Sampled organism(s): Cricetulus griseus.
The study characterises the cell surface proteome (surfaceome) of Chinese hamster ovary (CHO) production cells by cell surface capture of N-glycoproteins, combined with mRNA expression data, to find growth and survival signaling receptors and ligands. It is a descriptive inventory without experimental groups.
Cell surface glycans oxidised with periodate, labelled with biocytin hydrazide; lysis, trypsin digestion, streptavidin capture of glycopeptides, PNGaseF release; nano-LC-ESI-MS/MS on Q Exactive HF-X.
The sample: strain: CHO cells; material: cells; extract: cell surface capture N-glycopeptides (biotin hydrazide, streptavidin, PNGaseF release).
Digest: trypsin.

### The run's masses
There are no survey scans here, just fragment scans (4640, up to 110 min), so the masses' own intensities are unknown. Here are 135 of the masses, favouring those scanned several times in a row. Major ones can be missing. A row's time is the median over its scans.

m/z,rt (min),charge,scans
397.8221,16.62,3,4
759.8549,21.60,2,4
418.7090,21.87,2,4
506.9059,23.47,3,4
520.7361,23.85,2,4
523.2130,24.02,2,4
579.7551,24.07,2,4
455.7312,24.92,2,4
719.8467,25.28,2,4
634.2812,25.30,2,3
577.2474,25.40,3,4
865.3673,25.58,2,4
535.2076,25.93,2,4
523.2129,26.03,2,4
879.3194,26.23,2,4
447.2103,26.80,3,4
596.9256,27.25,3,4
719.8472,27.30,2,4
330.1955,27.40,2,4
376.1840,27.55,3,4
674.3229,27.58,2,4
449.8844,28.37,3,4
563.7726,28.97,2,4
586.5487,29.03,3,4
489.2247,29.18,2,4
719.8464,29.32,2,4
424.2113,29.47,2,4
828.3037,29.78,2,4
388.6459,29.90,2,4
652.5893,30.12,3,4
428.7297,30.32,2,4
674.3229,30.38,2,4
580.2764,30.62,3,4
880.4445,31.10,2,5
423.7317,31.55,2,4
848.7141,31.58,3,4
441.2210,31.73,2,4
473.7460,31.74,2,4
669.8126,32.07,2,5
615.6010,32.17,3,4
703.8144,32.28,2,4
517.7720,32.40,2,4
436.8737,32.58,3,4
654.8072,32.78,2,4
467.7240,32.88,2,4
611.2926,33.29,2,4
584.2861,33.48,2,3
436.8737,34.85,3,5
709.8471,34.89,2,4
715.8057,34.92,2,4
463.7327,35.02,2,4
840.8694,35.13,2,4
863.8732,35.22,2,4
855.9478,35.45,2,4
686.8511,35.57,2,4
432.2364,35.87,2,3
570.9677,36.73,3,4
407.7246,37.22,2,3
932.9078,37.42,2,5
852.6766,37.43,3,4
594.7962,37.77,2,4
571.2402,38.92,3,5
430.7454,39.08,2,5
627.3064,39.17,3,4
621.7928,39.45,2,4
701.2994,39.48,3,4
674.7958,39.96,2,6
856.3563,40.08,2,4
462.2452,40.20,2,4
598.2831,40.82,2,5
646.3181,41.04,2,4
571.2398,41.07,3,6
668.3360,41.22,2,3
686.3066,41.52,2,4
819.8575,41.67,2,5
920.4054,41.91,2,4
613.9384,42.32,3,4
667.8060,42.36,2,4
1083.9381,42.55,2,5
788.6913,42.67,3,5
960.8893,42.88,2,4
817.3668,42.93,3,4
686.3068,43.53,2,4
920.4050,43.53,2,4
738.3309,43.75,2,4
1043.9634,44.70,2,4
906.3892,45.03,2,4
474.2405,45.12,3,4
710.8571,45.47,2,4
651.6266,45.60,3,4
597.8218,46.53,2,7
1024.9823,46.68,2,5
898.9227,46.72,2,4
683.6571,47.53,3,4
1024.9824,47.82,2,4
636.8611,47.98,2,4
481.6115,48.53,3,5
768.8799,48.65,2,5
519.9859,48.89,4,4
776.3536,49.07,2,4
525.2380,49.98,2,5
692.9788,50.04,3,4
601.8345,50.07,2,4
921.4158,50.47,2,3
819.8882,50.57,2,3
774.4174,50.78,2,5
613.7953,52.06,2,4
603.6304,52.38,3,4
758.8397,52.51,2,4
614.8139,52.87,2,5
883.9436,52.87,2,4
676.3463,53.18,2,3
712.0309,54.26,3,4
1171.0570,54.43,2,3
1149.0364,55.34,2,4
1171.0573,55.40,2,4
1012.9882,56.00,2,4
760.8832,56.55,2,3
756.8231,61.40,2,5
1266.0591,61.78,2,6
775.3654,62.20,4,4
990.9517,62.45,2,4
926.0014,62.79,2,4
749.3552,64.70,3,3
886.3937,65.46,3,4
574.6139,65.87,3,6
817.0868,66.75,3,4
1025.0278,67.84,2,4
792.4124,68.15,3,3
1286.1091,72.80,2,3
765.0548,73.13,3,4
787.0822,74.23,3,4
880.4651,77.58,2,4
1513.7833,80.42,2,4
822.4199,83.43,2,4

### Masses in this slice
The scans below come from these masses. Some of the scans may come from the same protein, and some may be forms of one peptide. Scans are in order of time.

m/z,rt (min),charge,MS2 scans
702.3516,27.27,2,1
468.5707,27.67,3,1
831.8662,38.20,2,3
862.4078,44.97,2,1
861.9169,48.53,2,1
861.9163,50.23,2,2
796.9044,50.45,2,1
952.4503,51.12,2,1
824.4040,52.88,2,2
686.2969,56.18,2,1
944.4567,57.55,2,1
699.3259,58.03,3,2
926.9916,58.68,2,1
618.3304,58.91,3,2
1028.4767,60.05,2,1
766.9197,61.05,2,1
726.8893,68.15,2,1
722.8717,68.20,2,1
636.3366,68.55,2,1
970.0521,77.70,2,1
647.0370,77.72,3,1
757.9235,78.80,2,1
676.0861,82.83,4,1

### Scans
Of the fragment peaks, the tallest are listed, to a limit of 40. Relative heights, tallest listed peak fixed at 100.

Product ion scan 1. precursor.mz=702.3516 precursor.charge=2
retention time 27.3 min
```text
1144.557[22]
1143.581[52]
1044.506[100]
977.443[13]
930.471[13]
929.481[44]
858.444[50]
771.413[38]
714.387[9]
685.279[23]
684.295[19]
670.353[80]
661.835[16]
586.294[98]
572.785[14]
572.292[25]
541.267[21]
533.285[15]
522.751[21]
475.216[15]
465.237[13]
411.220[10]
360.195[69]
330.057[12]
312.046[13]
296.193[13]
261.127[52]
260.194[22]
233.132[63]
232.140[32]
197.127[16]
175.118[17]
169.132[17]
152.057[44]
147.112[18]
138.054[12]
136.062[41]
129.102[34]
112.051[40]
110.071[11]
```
Fragment annotation:
* 175.118 = y1 +R
* 586.294 = y5
* 714.387 = y6 +K
* 771.413 = y7 +G
* 858.444 = y8 +S
* 929.481 = y9 +A
* 465.237 = y9(2+)
* 1143.581 = y11 +VN(+0.98)
* 572.292 = y11(2+)
* 261.127 = b2 +M(+15.99)L
* 360.195 = b3 +V
* 475.216 = b4 +N(+0.98)
* 1044.506 = b10
* 522.751 = b10(2+)
* 197.127 = b2-CH4SO
* 233.132 = a2
* 670.353 = precursor-CH4SO(2+)
Proposed sequence: M(+15.99)LVN(+0.98)ASGKPEGQR 99%
Source protein: protein-tyrosine-phosphatase (Ptprm, A0A9J7JD11)

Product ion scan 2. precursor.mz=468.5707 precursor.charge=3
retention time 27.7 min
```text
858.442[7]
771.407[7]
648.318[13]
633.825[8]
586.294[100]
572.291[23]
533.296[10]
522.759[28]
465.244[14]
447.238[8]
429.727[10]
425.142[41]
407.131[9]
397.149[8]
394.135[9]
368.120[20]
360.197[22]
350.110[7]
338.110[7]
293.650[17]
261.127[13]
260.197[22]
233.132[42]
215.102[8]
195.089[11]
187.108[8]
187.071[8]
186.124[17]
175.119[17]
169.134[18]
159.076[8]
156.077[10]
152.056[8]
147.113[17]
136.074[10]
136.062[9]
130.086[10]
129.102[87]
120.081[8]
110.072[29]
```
Same neutral mass as scan 1, at another charge and at about the same time. Shared peaks include scan 1's b3, b10(2+), y1, y5, y7, y8, y9(2+) and y11(2+).
Fragment annotation:
* 175.119 = y1 +R
* 586.294 = y5
* 293.650 = y5(2+)
* 771.407 = y7 +GK
* 858.442 = y8 +S
* 429.727 = y8(2+)
* 465.244 = y9(2+) +A
* 572.291 = y11(2+) +VN(+0.98)
* 261.127 = b2 +M(+15.99)L
* 360.197 = b3 +V
* 522.759 = b10(2+)
* 233.132 = a2
* 447.238 = precursor-CH4SO(3+)
* 159.076 = internal-AS
* 186.124 = internal-GK
* 187.071 = internal-N(+0.98)A
* 187.108 = internal-VN(+0.98)-CO
* 215.102 = internal-VN(+0.98)
Proposed sequence: M(+15.99)LVN(+0.98)ASGKPEGQR 99%
Source protein: protein-tyrosine-phosphatase (Ptprm, A0A9J7JD11)

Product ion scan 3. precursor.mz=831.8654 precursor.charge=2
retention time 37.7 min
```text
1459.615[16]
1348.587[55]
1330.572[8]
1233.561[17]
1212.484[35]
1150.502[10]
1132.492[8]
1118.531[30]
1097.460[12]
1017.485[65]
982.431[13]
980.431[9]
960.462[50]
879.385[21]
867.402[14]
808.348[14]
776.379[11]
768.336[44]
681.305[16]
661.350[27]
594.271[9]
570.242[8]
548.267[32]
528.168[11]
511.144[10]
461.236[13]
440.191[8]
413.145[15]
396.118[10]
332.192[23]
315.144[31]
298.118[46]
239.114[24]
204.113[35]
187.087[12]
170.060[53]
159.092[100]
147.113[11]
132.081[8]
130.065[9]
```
Fragment annotation:
* 147.113 = y1 +K
* 332.192 = y3 +GQ
* 461.236 = y4 +E
* 548.267 = y5 +S
* 661.350 = y6 +L
* 776.379 = y7 +D
* 960.462 = y9 +PS
* 1017.485 = y10 +G
* 1118.531 = y11 +T
* 1233.561 = y12 +D
* 1348.587 = y13 +N(+0.98)
* 315.144 = b2 +WQ
* 1330.572 = y13-H2O
* 1459.615 = y14-NH3
* 298.118 = b2-NH3
* 413.145 = b3-NH3
* 528.168 = b4-NH3
* 1097.460 = b10-H2O
* 159.092 = immonium W
Proposed sequence: WQN(+0.98)DTGPSDLSEGQK 99%
Source protein: Inactive rhomboid protein (Rhbdf2, A0A8C2QEV3)

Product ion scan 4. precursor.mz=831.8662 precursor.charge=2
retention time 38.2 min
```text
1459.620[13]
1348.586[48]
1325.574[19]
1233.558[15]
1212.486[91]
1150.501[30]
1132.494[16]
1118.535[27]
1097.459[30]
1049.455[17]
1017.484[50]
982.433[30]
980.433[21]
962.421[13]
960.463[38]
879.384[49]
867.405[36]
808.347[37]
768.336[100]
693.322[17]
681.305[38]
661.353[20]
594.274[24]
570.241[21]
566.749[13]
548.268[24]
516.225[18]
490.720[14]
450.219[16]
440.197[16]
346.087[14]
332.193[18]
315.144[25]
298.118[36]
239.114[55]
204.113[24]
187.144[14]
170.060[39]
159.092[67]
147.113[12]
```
Same precursor as scan 3. Shared peaks include that scan's y3, y5, y6, y9, y10, y11, y12 and y13.
Fragment annotation:
* 147.113 = y1 +K
* 332.193 = y3 +GQ
* 548.268 = y5 +SE
* 661.353 = y6 +L
* 960.463 = y9 +PSD
* 1017.484 = y10 +G
* 1118.535 = y11 +T
* 1233.558 = y12 +D
* 1348.586 = y13 +N(+0.98)
* 315.144 = b2 +WQ
* 1459.620 = y14-NH3
* 298.118 = b2-NH3
* 1097.459 = b10-H2O
* 159.092 = immonium W
Proposed sequence: WQN(+0.98)DTGPSDLSEGQK 99%
Source protein: Inactive rhomboid protein (Rhbdf2, A0A8C2QEV3)

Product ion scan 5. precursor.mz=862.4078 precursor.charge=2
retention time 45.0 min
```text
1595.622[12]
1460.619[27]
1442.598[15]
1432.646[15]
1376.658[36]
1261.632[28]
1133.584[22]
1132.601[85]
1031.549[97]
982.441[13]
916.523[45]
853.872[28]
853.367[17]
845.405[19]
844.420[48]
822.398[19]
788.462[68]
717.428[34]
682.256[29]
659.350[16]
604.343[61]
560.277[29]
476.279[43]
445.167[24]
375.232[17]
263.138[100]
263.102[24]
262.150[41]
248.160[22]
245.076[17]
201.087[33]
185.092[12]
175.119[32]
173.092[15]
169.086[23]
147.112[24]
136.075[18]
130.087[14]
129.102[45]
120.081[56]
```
Fragment annotation:
* 175.119 = y1 +R
* 262.150 = y2 +S
* 375.232 = y3 +I
* 476.279 = y4 +T
* 604.343 = y5 +Q
* 717.428 = y6 +I
* 788.462 = y7 +A
* 916.523 = y8 +Q
* 1031.549 = y9 +N(+0.98)
* 1132.601 = y10 +T
* 1261.632 = y11 +E
* 1376.658 = y12 +N(+0.98)
* 201.087 = b2 +EA
* 445.167 = b4-H2O
* 173.092 = a2
* 245.076 = internal-N(+0.98)E
* 263.102 = internal-FN(+0.98)
* 120.081 = immonium F
Proposed sequence: EAFN(+0.98)ETN(+0.98)QAIQTISR 99%
Source protein: P-type phospholipid transporter (Abca1, G3GTZ6)

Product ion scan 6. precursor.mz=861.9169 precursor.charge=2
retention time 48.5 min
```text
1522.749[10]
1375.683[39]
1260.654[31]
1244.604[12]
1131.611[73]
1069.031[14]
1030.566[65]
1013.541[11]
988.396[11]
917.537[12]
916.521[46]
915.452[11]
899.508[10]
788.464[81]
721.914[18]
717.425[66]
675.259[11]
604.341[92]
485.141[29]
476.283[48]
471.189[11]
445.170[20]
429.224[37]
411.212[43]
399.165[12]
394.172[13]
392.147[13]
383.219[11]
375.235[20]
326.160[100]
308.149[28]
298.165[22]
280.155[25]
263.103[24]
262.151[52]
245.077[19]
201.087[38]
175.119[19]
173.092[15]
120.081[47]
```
Relative to scan 5, the neutral mass is about 0.98 Da lighter. The peaks in common include scan 5's y1, y2, y3, y4, y5, y6, y7 and y8. Moved by the same mass: scan 5's y9 to 1030.566, y10 to 1131.611, y11 to 1260.654, y12 to 1375.683.
Fragment annotation:
* 175.119 = y1 +R
* 262.151 = y2 +S
* 375.235 = y3 +I
* 476.283 = y4 +T
* 604.341 = y5 +Q
* 717.425 = y6 +I
* 788.464 = y7 +A
* 916.521 = y8 +Q
* 1030.566 = y9 +N
* 1131.611 = y10 +T
* 1260.654 = y11 +E
* 1375.683 = y12 +N(+0.98)
* 1522.749 = y13 +F
* 201.087 = b2 +EA
* 1013.541 = y9-NH3
* 445.170 = b4-H2O
* 675.259 = b6-H2O
* 988.396 = b9-H2O
* 173.092 = a2
* 245.077 = internal-N(+0.98)E
* 263.103 = internal-FN(+0.98)
* 392.147 = internal-FN(+0.98)E
* 120.081 = immonium F
Proposed sequence: EAFN(+0.98)ETNQAIQTISR 99%
Source protein: P-type phospholipid transporter (Abca1, G3GTZ6)

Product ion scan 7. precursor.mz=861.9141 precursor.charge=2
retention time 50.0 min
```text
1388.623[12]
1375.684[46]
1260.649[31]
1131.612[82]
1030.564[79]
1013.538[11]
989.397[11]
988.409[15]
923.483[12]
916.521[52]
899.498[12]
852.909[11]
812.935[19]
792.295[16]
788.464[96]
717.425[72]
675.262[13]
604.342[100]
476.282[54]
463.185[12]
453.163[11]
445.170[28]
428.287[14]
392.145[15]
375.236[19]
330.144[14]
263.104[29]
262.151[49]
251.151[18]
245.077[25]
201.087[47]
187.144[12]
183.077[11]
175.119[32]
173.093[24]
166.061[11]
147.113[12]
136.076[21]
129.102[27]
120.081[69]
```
Same precursor as scan 6. The peaks in common include scan 6's y5, y6, y7, y8, y9, y10, y11 and y12.
Fragment annotation:
* 175.119 = y1 +R
* 262.151 = y2 +S
* 375.236 = y3 +I
* 476.282 = y4 +T
* 604.342 = y5 +Q
* 717.425 = y6 +I
* 788.464 = y7 +A
* 916.521 = y8 +Q
* 1030.564 = y9 +N
* 1131.612 = y10 +T
* 1260.649 = y11 +E
* 1375.684 = y12 +N(+0.98)
* 201.087 = b2 +EA
* 463.185 = b4 +FN(+0.98)
* 899.498 = y8-NH3
* 1013.538 = y9-NH3
* 183.077 = b2-H2O
* 330.144 = b3-H2O
* 445.170 = b4-H2O
* 675.262 = b6-H2O
* 988.409 = b9-H2O
* 173.093 = a2
* 852.909 = precursor-H2O(2+)
* 245.077 = internal-N(+0.98)E
* 263.104 = internal-FN(+0.98)
* 392.145 = internal-FN(+0.98)E
* 120.081 = immonium F
Proposed sequence: EAFN(+0.98)ETNQAIQTISR 99%
Source protein: P-type phospholipid transporter (Abca1, G3GTZ6)

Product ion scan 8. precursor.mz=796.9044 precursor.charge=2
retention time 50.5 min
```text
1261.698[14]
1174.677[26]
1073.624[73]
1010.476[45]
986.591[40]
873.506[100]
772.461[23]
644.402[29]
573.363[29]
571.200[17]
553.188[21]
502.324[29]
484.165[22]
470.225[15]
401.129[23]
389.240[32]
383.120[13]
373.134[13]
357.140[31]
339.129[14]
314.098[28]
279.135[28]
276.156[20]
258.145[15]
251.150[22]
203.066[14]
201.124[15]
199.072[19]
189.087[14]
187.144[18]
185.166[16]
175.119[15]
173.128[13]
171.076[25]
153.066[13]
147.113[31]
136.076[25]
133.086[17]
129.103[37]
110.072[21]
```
Fragment annotation:
* 147.113 = y1 +K
* 276.156 = y2 +E
* 389.240 = y3 +L
* 502.324 = y4 +L
* 573.363 = y5 +A
* 644.402 = y6 +A
* 772.461 = y7 +Q
* 873.506 = y8 +T
* 986.591 = y9 +L
* 1073.624 = y10 +S
* 1174.677 = y11 +T
* 1261.698 = y12 +S
* 129.103 = y1-H2O
* 258.145 = y2-H2O
* 199.072 = b2-H2O
* 314.098 = b3-H2O
* 401.129 = b4-H2O
* 189.087 = a2
* 173.128 = internal-SL-CO
* 201.124 = internal-SL
* 203.066 = internal-SN(+0.98)
Proposed sequence: ESN(+0.98)STSLTQAALLEK 98%
Source protein: EMILIN-1 (Emilin1, G3GXS2)

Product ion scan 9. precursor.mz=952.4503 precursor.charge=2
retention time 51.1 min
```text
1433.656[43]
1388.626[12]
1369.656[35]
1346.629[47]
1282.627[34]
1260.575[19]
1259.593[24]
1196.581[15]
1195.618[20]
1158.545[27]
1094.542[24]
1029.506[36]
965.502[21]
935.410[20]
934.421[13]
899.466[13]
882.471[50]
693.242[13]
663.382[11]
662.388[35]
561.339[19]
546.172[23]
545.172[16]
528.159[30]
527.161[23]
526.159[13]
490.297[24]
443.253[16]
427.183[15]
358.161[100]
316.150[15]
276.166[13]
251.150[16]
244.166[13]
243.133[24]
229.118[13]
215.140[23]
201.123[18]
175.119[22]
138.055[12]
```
Fragment annotation:
* 175.119 = y1 +R
* 276.166 = y2 +T
* 490.297 = y4 +TL
* 561.339 = y5 +A
* 662.388 = y6 +T
* 882.471 = y8 +GY
* 1029.506 = y9 +M(+15.99)
* 1158.545 = y10 +E
* 1259.593 = y11 +T
* 1346.629 = y12 +S
* 1433.656 = y13 +S
* 243.133 = b2 +LE
* 358.161 = b3 +N(+0.98)
* 965.502 = y9-CH4SO
* 1094.542 = y10-CH4SO
* 1282.627 = y12-CH4SO
* 1369.656 = y13-CH4SO
* 215.140 = a2
* 201.123 = internal-LS
* 229.118 = internal-N(+0.98)L
* 316.150 = internal-N(+0.98)LS
Proposed sequence: LEN(+0.98)LSSTEM(+15.99)GYTATLTR 99%
Source protein: Lysosomal alpha-glucosidase (A0A8C2QK49)

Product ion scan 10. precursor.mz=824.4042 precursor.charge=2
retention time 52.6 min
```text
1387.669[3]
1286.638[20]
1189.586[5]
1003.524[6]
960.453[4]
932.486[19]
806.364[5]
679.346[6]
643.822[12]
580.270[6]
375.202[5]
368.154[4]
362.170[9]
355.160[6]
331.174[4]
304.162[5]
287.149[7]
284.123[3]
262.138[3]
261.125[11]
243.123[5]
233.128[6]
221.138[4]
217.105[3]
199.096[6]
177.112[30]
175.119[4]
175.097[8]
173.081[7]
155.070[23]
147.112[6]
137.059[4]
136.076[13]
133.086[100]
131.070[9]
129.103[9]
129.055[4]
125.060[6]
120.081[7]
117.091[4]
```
Fragment annotation:
* 147.112 = y1 +K
* 262.138 = y2 +N(+0.98)
* 580.270 = y5 +GNF
* 679.346 = y6 +V
* 932.486 = y9 +PGV
* 1003.524 = y10 +A
* 1189.586 = y12 +GE
* 1286.638 = y13 +P
* 643.822 = y13(2+)
* 1387.669 = y14 +T
* 261.125 = b2 +YP
* 362.170 = b3 +T
* 129.103 = y1-H2O
* 233.128 = a2
* 284.123 = internal-PGE
* 355.160 = internal-PGEA
* 120.081 = immonium F
* 136.076 = immonium Y
Proposed sequence: YPTPGEAPGVVGNFN(+0.98)K 90%; alternatively YPTPGEAPGVVGN(+0.98)FNK 5%
The doubt is over which residue is modified.
Source protein: P-type phospholipid transporter (Abca1, G3GTZ6)

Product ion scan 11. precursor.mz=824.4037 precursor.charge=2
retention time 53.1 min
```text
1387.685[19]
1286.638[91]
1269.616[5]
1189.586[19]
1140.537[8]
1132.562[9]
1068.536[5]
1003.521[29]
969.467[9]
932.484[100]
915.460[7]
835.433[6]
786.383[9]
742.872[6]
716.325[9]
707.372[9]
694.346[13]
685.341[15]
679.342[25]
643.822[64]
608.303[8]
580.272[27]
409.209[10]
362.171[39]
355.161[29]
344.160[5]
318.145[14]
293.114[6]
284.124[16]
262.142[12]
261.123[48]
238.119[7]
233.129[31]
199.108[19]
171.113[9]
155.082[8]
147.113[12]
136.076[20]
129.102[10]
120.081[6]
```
The same precursor as scan 10. The peaks in common include scan 10's y5, y6, y9, y10, y12, y13, y13(2+) and y14.
Fragment annotation:
* 147.113 = y1 +K
* 262.142 = y2 +N(+0.98)
* 409.209 = y3 +F
* 580.272 = y5 +GN
* 679.342 = y6 +V
* 835.433 = y8 +GV
* 932.484 = y9 +P
* 1003.521 = y10 +A
* 1132.562 = y11 +E
* 1189.586 = y12 +G
* 1286.638 = y13 +P
* 643.822 = y13(2+)
* 1387.685 = y14 +T
* 694.346 = y14(2+)
* 742.872 = y15(2+) +P
* 261.123 = b2 +YP
* 362.171 = b3 +T
* 716.325 = b7
* 969.467 = b10 +PGV
* 1068.536 = b11 +V
* 129.102 = y1-H2O
* 915.460 = y9-NH3
* 1269.616 = y13-NH3
* 685.341 = y14-H2O(2+)
* 344.160 = b3-H2O
* 233.129 = a2
* 155.082 = internal-PG
* 171.113 = internal-PT-CO
* 199.108 = internal-PT
* 284.124 = internal-PGE
* 355.161 = internal-PGEA
* 120.081 = immonium F
* 136.076 = immonium Y
Proposed sequence: YPTPGEAPGVVGNFN(+0.98)K 98%
Source protein: P-type phospholipid transporter (Abca1, G3GTZ6)

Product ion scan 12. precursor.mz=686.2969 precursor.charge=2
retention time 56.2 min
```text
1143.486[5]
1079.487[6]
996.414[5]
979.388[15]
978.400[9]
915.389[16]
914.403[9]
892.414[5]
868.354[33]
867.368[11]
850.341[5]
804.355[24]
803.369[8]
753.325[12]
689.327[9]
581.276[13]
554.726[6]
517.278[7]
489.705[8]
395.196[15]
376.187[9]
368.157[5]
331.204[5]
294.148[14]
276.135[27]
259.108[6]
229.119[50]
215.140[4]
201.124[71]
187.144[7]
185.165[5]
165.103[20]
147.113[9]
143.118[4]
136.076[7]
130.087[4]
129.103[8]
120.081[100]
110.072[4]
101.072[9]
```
Fragment annotation:
* 147.113 = y1 +K
* 294.148 = y2 +M(+15.99)
* 395.196 = y3 +T
* 581.276 = y4 +W
* 753.325 = y6 +GN(+0.98)
* 868.354 = y7 +N(+0.98)
* 996.414 = y8 +Q
* 1143.486 = y9 +F
* 229.119 = b2 +DL
* 376.187 = b3 +F
* 129.103 = y1-H2O
* 130.087 = y1-NH3
* 517.278 = y4-CH4SO
* 689.327 = y6-CH4SO
* 368.157 = y6-H2O(2+)
* 804.355 = y7-CH4SO
* 850.341 = y7-H2O
* 978.400 = y8-H2O
* 979.388 = y8-NH3
* 489.705 = y8-H2O(2+)
* 1079.487 = y9-CH4SO
* 201.124 = a2
* 276.135 = internal-FQ
* 101.072 = immonium Q
* 120.081 = immonium F
Proposed sequence: DLFQN(+0.98)GN(+0.98)WTM(+15.99)K 99%
Source protein: P-type phospholipid transporter (Abca1, G3GTZ6)

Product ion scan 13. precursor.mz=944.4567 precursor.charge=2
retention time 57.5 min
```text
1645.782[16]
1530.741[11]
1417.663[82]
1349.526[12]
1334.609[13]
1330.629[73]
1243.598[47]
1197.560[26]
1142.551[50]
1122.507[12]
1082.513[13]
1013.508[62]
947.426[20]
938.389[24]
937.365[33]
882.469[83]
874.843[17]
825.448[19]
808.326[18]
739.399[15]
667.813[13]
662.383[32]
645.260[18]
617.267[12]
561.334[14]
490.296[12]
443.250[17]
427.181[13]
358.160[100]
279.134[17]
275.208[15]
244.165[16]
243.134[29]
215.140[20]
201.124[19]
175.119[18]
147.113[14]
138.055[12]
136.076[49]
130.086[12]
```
Against scan 9, this peptide measures about 15.99 Da lighter. The peaks in common include scan 9's b2, b3, y1, y4, y5, y6 and y8. Shifted by that mass: scan 9's y9 to 1013.508, y10 to 1142.551, y11 to 1243.598, y12 to 1330.629, y13 to 1417.663.
Fragment annotation:
* 175.119 = y1 +R
* 490.296 = y4 +TLT
* 561.334 = y5 +A
* 662.383 = y6 +T
* 825.448 = y7 +Y
* 882.469 = y8 +G
* 1013.508 = y9 +M
* 1142.551 = y10 +E
* 1243.598 = y11 +T
* 1330.629 = y12 +S
* 1417.663 = y13 +S
* 1530.741 = y14 +L
* 1645.782 = y15 +N(+0.98)
* 243.134 = b2 +LE
* 358.160 = b3 +N(+0.98)
* 215.140 = a2
* 201.124 = internal-LS
* 136.076 = immonium Y
Proposed sequence: LEN(+0.98)LSSTEMGYTATLTR 99%
Source protein: Lysosomal alpha-glucosidase (A0A8C2QK49)

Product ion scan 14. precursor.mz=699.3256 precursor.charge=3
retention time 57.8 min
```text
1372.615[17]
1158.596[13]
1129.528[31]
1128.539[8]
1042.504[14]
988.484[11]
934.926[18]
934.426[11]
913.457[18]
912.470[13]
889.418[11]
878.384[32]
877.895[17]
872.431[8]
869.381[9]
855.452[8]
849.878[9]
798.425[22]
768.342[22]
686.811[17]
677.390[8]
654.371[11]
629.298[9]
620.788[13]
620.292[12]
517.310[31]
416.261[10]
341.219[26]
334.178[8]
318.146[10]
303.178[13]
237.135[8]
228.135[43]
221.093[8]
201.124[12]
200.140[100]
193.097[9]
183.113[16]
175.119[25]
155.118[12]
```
Fragment annotation:
* 175.119 = y1 +R
* 303.178 = y2 +Q
* 416.261 = y3 +I
* 517.310 = y4 +T
* 654.371 = y5 +H
* 798.425 = y7 +GS
* 913.457 = y8 +D
* 1042.504 = y9 +E
* 1129.528 = y10 +S
* 629.298 = y11(2+) +Q
* 1372.615 = y12 +N(+0.98)
* 686.811 = y12(2+)
* 768.342 = y13(2+) +Y
* 849.878 = y14(2+) +Y
* 878.384 = y15(2+) +G
* 934.926 = y16(2+) +L
* 228.135 = b2 +NL
* 341.219 = b3 +L
* 620.292 = y11-H2O(2+)
* 620.788 = y11-NH3(2+)
* 869.381 = y15-H2O(2+)
* 200.140 = a2
* 193.097 = internal-GY-CO
* 221.093 = internal-GY
* 334.178 = internal-LGY
Proposed sequence: NLLGYYN(+0.98)QSEDGSHTIQR 99%
Source protein: MHC class I antigen Hm1-C5 isoform X2 (LOC100689008, A0A9J7F0U2)

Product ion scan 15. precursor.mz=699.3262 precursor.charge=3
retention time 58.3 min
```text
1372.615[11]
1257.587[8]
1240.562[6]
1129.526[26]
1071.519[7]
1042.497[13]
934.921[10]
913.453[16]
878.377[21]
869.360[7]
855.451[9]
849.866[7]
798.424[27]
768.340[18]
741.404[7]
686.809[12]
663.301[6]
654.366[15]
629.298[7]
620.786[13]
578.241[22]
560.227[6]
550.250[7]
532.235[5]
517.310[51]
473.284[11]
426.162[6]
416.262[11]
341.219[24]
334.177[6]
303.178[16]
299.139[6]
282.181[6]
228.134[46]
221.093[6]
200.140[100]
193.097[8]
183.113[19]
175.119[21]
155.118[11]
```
Same precursor as scan 14. Shared peaks include that scan's y10, y11(2+), y12, y12(2+), y13(2+), y14(2+), y15(2+) and y16(2+).
Fragment annotation:
* 175.119 = y1 +R
* 303.178 = y2 +Q
* 416.262 = y3 +I
* 517.310 = y4 +T
* 654.366 = y5 +H
* 741.404 = y6 +S
* 798.424 = y7 +G
* 913.453 = y8 +D
* 1042.497 = y9 +E
* 1129.526 = y10 +S
* 1257.587 = y11 +Q
* 629.298 = y11(2+)
* 1372.615 = y12 +N(+0.98)
* 686.809 = y12(2+)
* 768.340 = y13(2+) +Y
* 849.866 = y14(2+) +Y
* 878.377 = y15(2+) +G
* 934.921 = y16(2+) +L
* 228.134 = b2 +NL
* 341.219 = b3 +L
* 1240.562 = y11-NH3
* 620.786 = y11-NH3(2+)
* 200.140 = a2
* 193.097 = internal-GY-CO
* 221.093 = internal-GY
* 334.177 = internal-LGY
Proposed sequence: NLLGYYN(+0.98)QSEDGSHTIQR 99%
Source protein: MHC class I antigen Hm1-C5 isoform X2 (LOC100689008, A0A9J7F0U2)

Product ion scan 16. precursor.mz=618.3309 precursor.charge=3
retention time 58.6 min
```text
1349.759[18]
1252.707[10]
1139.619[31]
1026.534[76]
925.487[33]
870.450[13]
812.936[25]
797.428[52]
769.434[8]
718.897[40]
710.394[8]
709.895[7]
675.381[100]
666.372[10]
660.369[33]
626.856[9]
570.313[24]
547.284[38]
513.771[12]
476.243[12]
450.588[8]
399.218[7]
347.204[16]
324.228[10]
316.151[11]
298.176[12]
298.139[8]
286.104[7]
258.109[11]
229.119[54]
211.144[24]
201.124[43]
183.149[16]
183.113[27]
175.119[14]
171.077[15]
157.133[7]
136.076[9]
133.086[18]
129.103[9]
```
Fragment annotation:
* 175.119 = y1 +R
* 347.204 = y3 +AT
* 476.243 = y4 +E
* 547.284 = y5 +A
* 660.369 = y6 +L
* 797.428 = y7 +H
* 399.218 = y7(2+)
* 925.487 = y8 +Q
* 1026.534 = y9 +T
* 513.771 = y9(2+)
* 1139.619 = y10 +L
* 570.313 = y10(2+)
* 1252.707 = y11 +L
* 626.856 = y11(2+)
* 1349.759 = y12 +P
* 675.381 = y12(2+)
* 718.897 = y13(2+) +S
* 812.936 = y15(2+) +ST
* 870.450 = y16(2+) +N(+0.98)
* 229.119 = b2 +LN(+0.98)
* 316.151 = b3 +S
* 666.372 = y12-H2O(2+)
* 709.895 = y13-H2O(2+)
* 298.139 = b3-H2O
* 201.124 = a2
* 183.149 = internal-PL-CO
* 211.144 = internal-PL
* 298.176 = internal-SPL
* 324.228 = internal-PLL
* 710.394 = y13-H2O(2+) M+1
Proposed sequence: LN(+0.98)STSPLLTQHLAEATR 99%
Source protein: P-type phospholipid transporter (Abca1, G3GTZ6)

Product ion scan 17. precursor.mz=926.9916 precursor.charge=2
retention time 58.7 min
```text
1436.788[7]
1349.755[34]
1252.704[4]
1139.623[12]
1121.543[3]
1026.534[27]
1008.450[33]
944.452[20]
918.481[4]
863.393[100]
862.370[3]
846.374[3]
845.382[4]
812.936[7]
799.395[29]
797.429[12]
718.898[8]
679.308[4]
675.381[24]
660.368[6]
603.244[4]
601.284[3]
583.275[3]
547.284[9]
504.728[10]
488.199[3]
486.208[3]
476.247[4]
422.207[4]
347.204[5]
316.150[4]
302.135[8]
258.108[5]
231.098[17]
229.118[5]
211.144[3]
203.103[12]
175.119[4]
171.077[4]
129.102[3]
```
The same neutral mass as scan 16, at another charge and at about the same time. The peaks in common include that scan's y7, y9, y10, y11, y12, y12(2+), y13(2+) and y15(2+).
Fragment annotation:
* 175.119 = y1 +R
* 347.204 = y3 +AT
* 476.247 = y4 +E
* 547.284 = y5 +A
* 660.368 = y6 +L
* 797.429 = y7 +H
* 1026.534 = y9 +TQ
* 1139.623 = y10 +L
* 1252.704 = y11 +L
* 1349.755 = y12 +P
* 675.381 = y12(2+)
* 1436.788 = y13 +S
* 718.898 = y13(2+)
* 812.936 = y15(2+) +ST
* 229.118 = b2 +LN(+0.98)
* 316.150 = b3 +S
* 601.284 = b6 +TSP
* 583.275 = b6-H2O
* 918.481 = precursor-NH3(2+)
* 302.135 = internal-EAT
Proposed sequence: LN(+0.98)STSPLLTQHLAEATR 98%
Source protein: P-type phospholipid transporter (Abca1, G3GTZ6)

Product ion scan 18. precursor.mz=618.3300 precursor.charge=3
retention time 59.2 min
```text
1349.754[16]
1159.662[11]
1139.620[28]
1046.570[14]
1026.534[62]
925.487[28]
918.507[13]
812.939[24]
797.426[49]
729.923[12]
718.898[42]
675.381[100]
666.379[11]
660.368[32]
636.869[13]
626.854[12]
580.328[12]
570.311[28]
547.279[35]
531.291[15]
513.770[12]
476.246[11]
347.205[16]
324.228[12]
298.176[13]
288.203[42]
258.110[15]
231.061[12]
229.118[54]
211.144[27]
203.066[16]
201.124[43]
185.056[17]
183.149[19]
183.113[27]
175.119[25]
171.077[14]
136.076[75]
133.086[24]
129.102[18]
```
The same neutral mass as scan 17, at another charge and at about the same time. Shared peaks include scan 17's y6, y7, y9, y10, y12, y12(2+), y13(2+) and y15(2+).
Fragment annotation:
* 175.119 = y1 +R
* 347.205 = y3 +AT
* 476.246 = y4 +E
* 547.279 = y5 +A
* 660.368 = y6 +L
* 797.426 = y7 +H
* 925.487 = y8 +Q
* 1026.534 = y9 +T
* 513.770 = y9(2+)
* 1139.620 = y10 +L
* 570.311 = y10(2+)
* 626.854 = y11(2+) +L
* 1349.754 = y12 +P
* 675.381 = y12(2+)
* 718.898 = y13(2+) +S
* 812.939 = y15(2+) +ST
* 229.118 = b2 +LN(+0.98)
* 666.379 = y12-H2O(2+)
* 201.124 = a2
* 183.149 = internal-PL-CO
* 185.056 = internal-N(+0.98)S-H2O
* 203.066 = internal-N(+0.98)S
* 211.144 = internal-PL
* 298.176 = internal-SPL
* 324.228 = internal-PLL
Proposed sequence: LN(+0.98)STSPLLTQHLAEATR 98%
Source protein: P-type phospholipid transporter (Abca1, G3GTZ6)

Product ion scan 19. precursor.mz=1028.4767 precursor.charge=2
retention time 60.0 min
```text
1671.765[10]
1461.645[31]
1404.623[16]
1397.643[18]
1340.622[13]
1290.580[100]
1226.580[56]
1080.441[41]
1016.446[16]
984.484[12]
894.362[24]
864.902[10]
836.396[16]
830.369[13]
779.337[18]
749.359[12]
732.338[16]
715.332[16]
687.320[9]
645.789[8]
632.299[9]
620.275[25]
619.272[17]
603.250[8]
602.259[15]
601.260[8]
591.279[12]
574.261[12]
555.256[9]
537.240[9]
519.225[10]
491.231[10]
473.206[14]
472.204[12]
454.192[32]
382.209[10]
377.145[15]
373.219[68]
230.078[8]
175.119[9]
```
Fragment annotation:
* 175.119 = y1 +R
* 373.219 = y3 +PT
* 632.299 = y6 +SGD
* 779.337 = y7 +M(+15.99)
* 894.362 = y8 +N(+0.98)
* 1080.441 = y9 +W
* 1290.580 = y11 +PI
* 645.789 = y11(2+)
* 1404.623 = y12 +N
* 1461.645 = y13 +G
* 1671.765 = y15 +PL
* 836.396 = y15(2+)
* 864.902 = y16(2+) +G
* 715.332 = y7-CH4SO
* 830.369 = y8-CH4SO
* 1016.446 = y9-CH4SO
* 1226.580 = y11-CH4SO
* 1340.622 = y12-CH4SO
* 1397.643 = y13-CH4SO
* 749.359 = b8-NH3
* 382.209 = internal-NGPL
Proposed sequence: VNNGPLGNPIWN(+0.98)M(+15.99)SGDPTR 99%
Source protein: protein-tyrosine-phosphatase (Ptprm, A0A9J7JD11)

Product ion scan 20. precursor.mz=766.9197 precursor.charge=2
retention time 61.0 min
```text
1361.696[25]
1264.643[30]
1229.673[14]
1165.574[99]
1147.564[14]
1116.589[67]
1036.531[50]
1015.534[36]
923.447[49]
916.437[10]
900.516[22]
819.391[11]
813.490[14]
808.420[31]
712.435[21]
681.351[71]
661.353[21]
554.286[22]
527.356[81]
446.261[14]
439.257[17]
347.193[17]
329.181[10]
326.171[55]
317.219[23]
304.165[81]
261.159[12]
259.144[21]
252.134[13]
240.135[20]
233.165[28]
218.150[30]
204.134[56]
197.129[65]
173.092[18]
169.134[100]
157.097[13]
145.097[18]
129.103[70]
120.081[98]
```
Fragment annotation:
* 204.134 = y2 +GK
* 317.219 = y3 +I
* 527.356 = y5 +PL
* 712.435 = y7 +GQ
* 813.490 = y8 +T
* 900.516 = y9 +S
* 1015.534 = y10 +N(+0.98)
* 1116.589 = y11 +T
* 1229.673 = y12 +I
* 157.097 = b2 +GV
* 304.165 = b3 +F
* 129.103 = a2
* 233.165 = internal-FI-CO
* 261.159 = internal-FI
* 120.081 = immonium F
Proposed sequence: GVFITN(+0.98)STGQPLIGK 99%
Source protein: Lysosomal alpha-glucosidase (A0A8C2QK49)

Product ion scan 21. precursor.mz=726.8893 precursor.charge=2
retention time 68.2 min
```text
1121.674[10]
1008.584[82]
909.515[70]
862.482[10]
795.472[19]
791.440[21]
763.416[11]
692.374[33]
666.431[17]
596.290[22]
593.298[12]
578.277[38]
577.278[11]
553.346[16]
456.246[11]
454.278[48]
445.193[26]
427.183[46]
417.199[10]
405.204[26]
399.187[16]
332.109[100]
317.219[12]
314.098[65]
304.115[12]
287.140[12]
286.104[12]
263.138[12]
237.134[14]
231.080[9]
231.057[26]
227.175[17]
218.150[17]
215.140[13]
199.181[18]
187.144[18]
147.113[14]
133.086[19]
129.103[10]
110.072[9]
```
Fragment annotation:
* 147.113 = y1 +K
* 218.150 = y2 +A
* 317.219 = y3 +V
* 454.278 = y4 +H
* 553.346 = y5 +V
* 666.431 = y6 +L
* 795.472 = y7 +E
* 909.515 = y8 +N
* 1008.584 = y9 +V
* 1121.674 = y10 +I
* 332.109 = b3 +N(+0.98)DT
* 445.193 = b4 +I
* 129.103 = y1-H2O
* 314.098 = b3-H2O
* 427.183 = b4-H2O
* 304.115 = a3
* 417.199 = a4
* 187.144 = internal-TI-CO
* 215.140 = internal-TI
* 237.134 = internal-VH
* 456.246 = internal-IVNE
* 110.072 = immonium H
Proposed sequence: N(+0.98)DTIVNELVHVAK 98%
Source protein: Lysosomal alpha-glucosidase (A0A8C2QK49)

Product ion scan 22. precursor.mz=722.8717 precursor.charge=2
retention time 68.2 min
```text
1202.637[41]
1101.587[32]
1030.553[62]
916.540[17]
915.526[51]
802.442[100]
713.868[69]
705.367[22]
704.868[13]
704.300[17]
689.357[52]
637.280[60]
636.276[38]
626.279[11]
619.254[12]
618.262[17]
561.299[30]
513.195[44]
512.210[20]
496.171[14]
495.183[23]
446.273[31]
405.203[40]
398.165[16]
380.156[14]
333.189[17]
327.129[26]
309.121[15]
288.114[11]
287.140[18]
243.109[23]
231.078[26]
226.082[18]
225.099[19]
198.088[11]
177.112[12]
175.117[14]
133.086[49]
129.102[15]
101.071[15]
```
Fragment annotation:
* 175.117 = y1 +R
* 333.189 = y3 +TG
* 446.273 = y4 +L
* 561.299 = y5 +N(+0.98)
* 689.357 = y6 +Q
* 802.442 = y7 +L
* 915.526 = y8 +I
* 1030.553 = y9 +D
* 1101.587 = y10 +A
* 1202.637 = y11 +T
* 243.109 = b2 +QN
* 225.099 = b2-H2O
* 226.082 = b2-NH3
* 327.129 = b3-NH3
* 398.165 = b4-NH3
* 512.210 = b5-H2O
* 513.195 = b5-NH3
* 626.279 = b6-NH3
* 101.071 = a1
* 713.868 = precursor-H2O(2+)
Proposed sequence: QNTADILQN(+0.98)LTGR 99%
Source protein: P-type phospholipid transporter (Abca1, G3GTZ6)

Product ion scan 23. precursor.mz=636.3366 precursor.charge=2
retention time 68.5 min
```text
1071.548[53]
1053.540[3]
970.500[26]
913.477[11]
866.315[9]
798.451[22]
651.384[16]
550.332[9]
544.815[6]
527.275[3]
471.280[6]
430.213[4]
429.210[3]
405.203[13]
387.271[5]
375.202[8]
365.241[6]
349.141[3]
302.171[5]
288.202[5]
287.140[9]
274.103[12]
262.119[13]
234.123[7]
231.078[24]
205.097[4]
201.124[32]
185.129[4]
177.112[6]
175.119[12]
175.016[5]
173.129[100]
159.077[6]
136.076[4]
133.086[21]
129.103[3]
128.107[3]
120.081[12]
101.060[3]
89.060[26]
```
Fragment annotation:
* 175.119 = y1 +R
* 288.202 = y2 +L
* 387.271 = y3 +V
* 550.332 = y4 +Y
* 651.384 = y5 +T
* 798.451 = y6 +F
* 913.477 = y7 +N(+0.98)
* 970.500 = y8 +G
* 1071.548 = y9 +T
* 201.124 = b2 +SI
* 302.171 = b3 +T
* 1053.540 = y9-H2O
* 527.275 = y9-H2O(2+)
* 173.129 = a2
* 159.077 = internal-TG
* 274.103 = internal-TGN(+0.98)
* 120.081 = immonium F
* 136.076 = immonium Y
Proposed sequence: SITGN(+0.98)FTYVLR 99%
Source protein: Interferon alpha/beta receptor 2 (LOC100768006, A0A9J7FXJ6)

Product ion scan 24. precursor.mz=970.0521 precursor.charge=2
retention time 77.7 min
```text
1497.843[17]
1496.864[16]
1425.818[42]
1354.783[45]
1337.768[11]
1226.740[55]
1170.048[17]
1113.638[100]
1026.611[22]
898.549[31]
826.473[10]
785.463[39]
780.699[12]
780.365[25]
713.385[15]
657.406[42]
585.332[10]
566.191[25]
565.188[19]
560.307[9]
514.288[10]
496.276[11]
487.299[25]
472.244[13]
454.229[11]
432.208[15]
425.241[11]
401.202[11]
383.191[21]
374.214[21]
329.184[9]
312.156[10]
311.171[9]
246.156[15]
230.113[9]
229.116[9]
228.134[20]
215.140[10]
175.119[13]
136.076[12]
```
Fragment annotation:
* 175.119 = y1 +R
* 246.156 = y2 +A
* 374.214 = y3 +Q
* 487.299 = y4 +L
* 657.406 = y6 +GL
* 785.463 = y7 +Q
* 898.549 = y8 +L
* 1026.611 = y9 +Q
* 1113.638 = y10 +S
* 1354.783 = y12 +QL
* 1425.818 = y13 +A
* 1496.864 = y14 +A
* 229.116 = b2 +LN(+0.98)
* 514.288 = b5 +LTA
* 713.385 = b7 +AQ
* 826.473 = b8 +L
* 1337.768 = y12-NH3
* 425.241 = b4-H2O
* 496.276 = b5-H2O
* 215.140 = internal-LT
* 311.171 = internal-QLS-H2O
* 329.184 = internal-QLS
* 401.202 = internal-N(+0.98)LTA
Proposed sequence: LN(+0.98)LTAAQLSQLQGLLQAR 90%
Source protein: EMILIN-1 (Emilin1, G3GXS2)

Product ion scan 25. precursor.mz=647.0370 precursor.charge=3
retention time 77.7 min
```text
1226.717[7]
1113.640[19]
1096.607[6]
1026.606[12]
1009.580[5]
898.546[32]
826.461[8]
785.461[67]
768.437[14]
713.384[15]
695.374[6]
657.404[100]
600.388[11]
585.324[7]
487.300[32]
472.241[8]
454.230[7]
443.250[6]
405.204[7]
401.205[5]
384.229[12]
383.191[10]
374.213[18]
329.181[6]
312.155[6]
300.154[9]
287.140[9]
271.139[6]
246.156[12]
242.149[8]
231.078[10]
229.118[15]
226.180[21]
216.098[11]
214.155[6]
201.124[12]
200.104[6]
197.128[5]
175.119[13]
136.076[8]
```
Same neutral mass as scan 24, at another charge and at about the same time. Recurring here: scan 24's y2, y3, y4, y6, y7, y8, y9 and y10.
Fragment annotation:
* 175.119 = y1 +R
* 246.156 = y2 +A
* 374.213 = y3 +Q
* 487.300 = y4 +L
* 600.388 = y5 +L
* 657.404 = y6 +G
* 785.461 = y7 +Q
* 898.546 = y8 +L
* 1026.606 = y9 +Q
* 1113.640 = y10 +S
* 1226.717 = y11 +L
* 229.118 = b2 +LN(+0.98)
* 443.250 = b4 +LT
* 585.324 = b6 +AA
* 713.384 = b7 +Q
* 826.461 = b8 +L
* 768.437 = y7-NH3
* 1009.580 = y9-NH3
* 1096.607 = y10-NH3
* 695.374 = b7-H2O
* 201.124 = a2
* 200.104 = internal-AQ
* 214.155 = internal-QL-CO
* 216.098 = internal-SQ
* 242.149 = internal-QL
* 271.139 = internal-AAQ
* 329.181 = internal-QLS
* 401.205 = internal-N(+0.98)LTA
Proposed sequence: LN(+0.98)LTAAQLSQLQGLLQAR 98%
Source protein: EMILIN-1 (Emilin1, G3GXS2)

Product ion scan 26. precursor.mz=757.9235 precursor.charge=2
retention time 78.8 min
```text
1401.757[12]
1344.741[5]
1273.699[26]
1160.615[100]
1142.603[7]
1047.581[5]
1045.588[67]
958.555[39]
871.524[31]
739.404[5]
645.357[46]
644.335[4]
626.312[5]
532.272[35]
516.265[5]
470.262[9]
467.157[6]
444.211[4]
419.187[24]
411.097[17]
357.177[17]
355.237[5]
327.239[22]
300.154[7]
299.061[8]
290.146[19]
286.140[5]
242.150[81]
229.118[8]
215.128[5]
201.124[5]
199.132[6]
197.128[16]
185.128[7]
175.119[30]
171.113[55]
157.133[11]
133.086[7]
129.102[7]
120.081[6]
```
Fragment annotation:
* 175.119 = y1 +R
* 290.146 = y2 +D
* 419.187 = y3 +E
* 532.272 = y4 +L
* 645.357 = y5 +L
* 871.524 = y7 +LL
* 958.555 = y8 +S
* 1045.588 = y9 +S
* 1160.615 = y10 +N(+0.98)
* 1273.699 = y11 +L
* 1344.741 = y12 +A
* 1401.757 = y13 +G
* 171.113 = b2 +LG
* 242.150 = b3 +A
* 355.237 = b4 +L
* 470.262 = b5 +N(+0.98)
* 1142.603 = y10-H2O
* 626.312 = b7-H2O
* 739.404 = b8-H2O
* 327.239 = a4
* 157.133 = internal-AL-CO
* 185.128 = internal-AL
* 201.124 = internal-SL
* 229.118 = internal-LN(+0.98)
* 300.154 = internal-ALN(+0.98)
* 357.177 = internal-GALN(+0.98)
Proposed sequence: LGALN(+0.98)SSLLLLEDR 99%
Source protein: EMILIN-1 (Emilin1, G3GXS2)

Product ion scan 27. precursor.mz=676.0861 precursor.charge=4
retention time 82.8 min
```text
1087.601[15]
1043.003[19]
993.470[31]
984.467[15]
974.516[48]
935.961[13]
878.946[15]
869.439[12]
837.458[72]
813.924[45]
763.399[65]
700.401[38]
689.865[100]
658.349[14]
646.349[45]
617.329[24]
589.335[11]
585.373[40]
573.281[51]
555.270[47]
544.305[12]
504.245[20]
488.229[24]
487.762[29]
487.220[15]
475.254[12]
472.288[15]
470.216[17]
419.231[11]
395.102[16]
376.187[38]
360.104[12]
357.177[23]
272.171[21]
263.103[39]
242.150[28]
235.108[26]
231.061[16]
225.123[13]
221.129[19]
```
Fragment annotation:
* 272.171 = y2 +PR
* 472.288 = y4 +SL
* 585.373 = y5 +L
* 700.401 = y6 +N(+0.98)
* 837.458 = y7 +H
* 419.231 = y7(2+)
* 974.516 = y8 +H
* 487.762 = y8(2+)
* 1087.601 = y9 +L
* 544.305 = y9(2+)
* 646.349 = y11(2+) +GF
* 689.865 = y12(2+) +S
* 763.399 = y13(2+) +F
* 813.924 = y14(2+) +T
* 935.961 = y16(2+) +N(+0.98)E
* 993.470 = y17(2+) +D
* 1043.003 = y18(2+) +V
* 242.150 = b2 +LQ
* 357.177 = b3 +D
* 504.245 = b4 +F
* 617.329 = b5 +L
* 869.439 = y15-H2O(2+)
* 984.467 = y17-H2O(2+)
* 225.123 = b2-NH3
* 487.220 = b4-NH3
* 589.335 = a5
* 231.061 = internal-DN(+0.98)
* 235.108 = internal-FS
* 263.103 = internal-DF
* 360.104 = internal-DN(+0.98)E
* 376.187 = internal-DFL
* 475.254 = internal-DFLV
Proposed sequence: LQDFLVDN(+0.98)ETFSGFLHHN(+0.98)LSLPR 95%
Source protein: P-type phospholipid transporter (Abca1, G3GTZ6)

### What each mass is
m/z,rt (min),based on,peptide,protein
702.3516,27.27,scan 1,M(+15.99)LVN(+0.98)ASGKPEGQR,Ptprm
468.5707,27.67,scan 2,M(+15.99)LVN(+0.98)ASGKPEGQR,Ptprm
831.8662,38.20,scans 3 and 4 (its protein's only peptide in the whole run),WQN(+0.98)DTGPSDLSEGQK,Rhbdf2 (rests on one peptide)
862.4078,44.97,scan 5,EAFN(+0.98)ETN(+0.98)QAIQTISR,Abca1
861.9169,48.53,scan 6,EAFN(+0.98)ETNQAIQTISR,Abca1
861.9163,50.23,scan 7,EAFN(+0.98)ETNQAIQTISR,Abca1
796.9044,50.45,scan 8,ESN(+0.98)STSLTQAALLEK,Emilin1
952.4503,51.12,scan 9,LEN(+0.98)LSSTEM(+15.99)GYTATLTR,Lysosomal alpha-glucosidase (A0A8C2QK49)
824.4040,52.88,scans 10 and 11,YPTPGEAPGVVGNFN(+0.98)K,Abca1
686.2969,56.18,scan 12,DLFQN(+0.98)GN(+0.98)WTM(+15.99)K,Abca1
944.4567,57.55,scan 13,LEN(+0.98)LSSTEMGYTATLTR,Lysosomal alpha-glucosidase (A0A8C2QK49)
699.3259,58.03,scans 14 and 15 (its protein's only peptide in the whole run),NLLGYYN(+0.98)QSEDGSHTIQR,MHC class I antigen Hm1-C5 isoform X2 (A0A9J7F0U2) (rests on one peptide)
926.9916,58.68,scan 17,LN(+0.98)STSPLLTQHLAEATR,Abca1
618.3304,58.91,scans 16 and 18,LN(+0.98)STSPLLTQHLAEATR,Abca1
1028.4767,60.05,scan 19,VNNGPLGNPIWN(+0.98)M(+15.99)SGDPTR,Ptprm
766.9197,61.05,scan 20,GVFITN(+0.98)STGQPLIGK,Lysosomal alpha-glucosidase (A0A8C2QK49)
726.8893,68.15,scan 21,N(+0.98)DTIVNELVHVAK,Lysosomal alpha-glucosidase (A0A8C2QK49)
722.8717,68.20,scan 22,QNTADILQN(+0.98)LTGR,Abca1
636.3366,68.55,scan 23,SITGN(+0.98)FTYVLR,Interferon alpha/beta receptor 2 (A0A9J7FXJ6)
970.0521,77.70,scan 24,LN(+0.98)LTAAQLSQLQGLLQAR,Emilin1
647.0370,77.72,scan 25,LN(+0.98)LTAAQLSQLQGLLQAR,Emilin1
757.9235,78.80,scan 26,LGALN(+0.98)SSLLLLEDR,Emilin1
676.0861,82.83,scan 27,LQDFLVDN(+0.98)ETFSGFLHHN(+0.98)LSLPR,Abca1

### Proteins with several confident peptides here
- Scans 1, 2 and 19: 2 peptides of protein-tyrosine-phosphatase (Ptprm, A0A9J7JD11). These scans cover residues 69-81 and 120-138 of its 1488 residues.
- Scans 5, 6, 7, 10, 11, 12, 16, 17, 18, 22 and 27: 6 peptides of P-type phospholipid transporter (Abca1, G3GTZ6). These scans cover residues 84-99, 144-166, 243-259, 486-500, 1447-1457 and 1491-1503 of its 2261 residues.
- Scans 8, 24, 25 and 26: 3 peptides of EMILIN-1 (Emilin1, G3GXS2). These scans cover residues 561-578, 765-779 and 791-804 of its 1017 residues.
- Scans 9, 13, 20 and 21: 3 peptides of Lysosomal alpha-glucosidase (A0A8C2QK49). These scans cover residues 134-150, 461-475 and 881-893 of its 951 residues.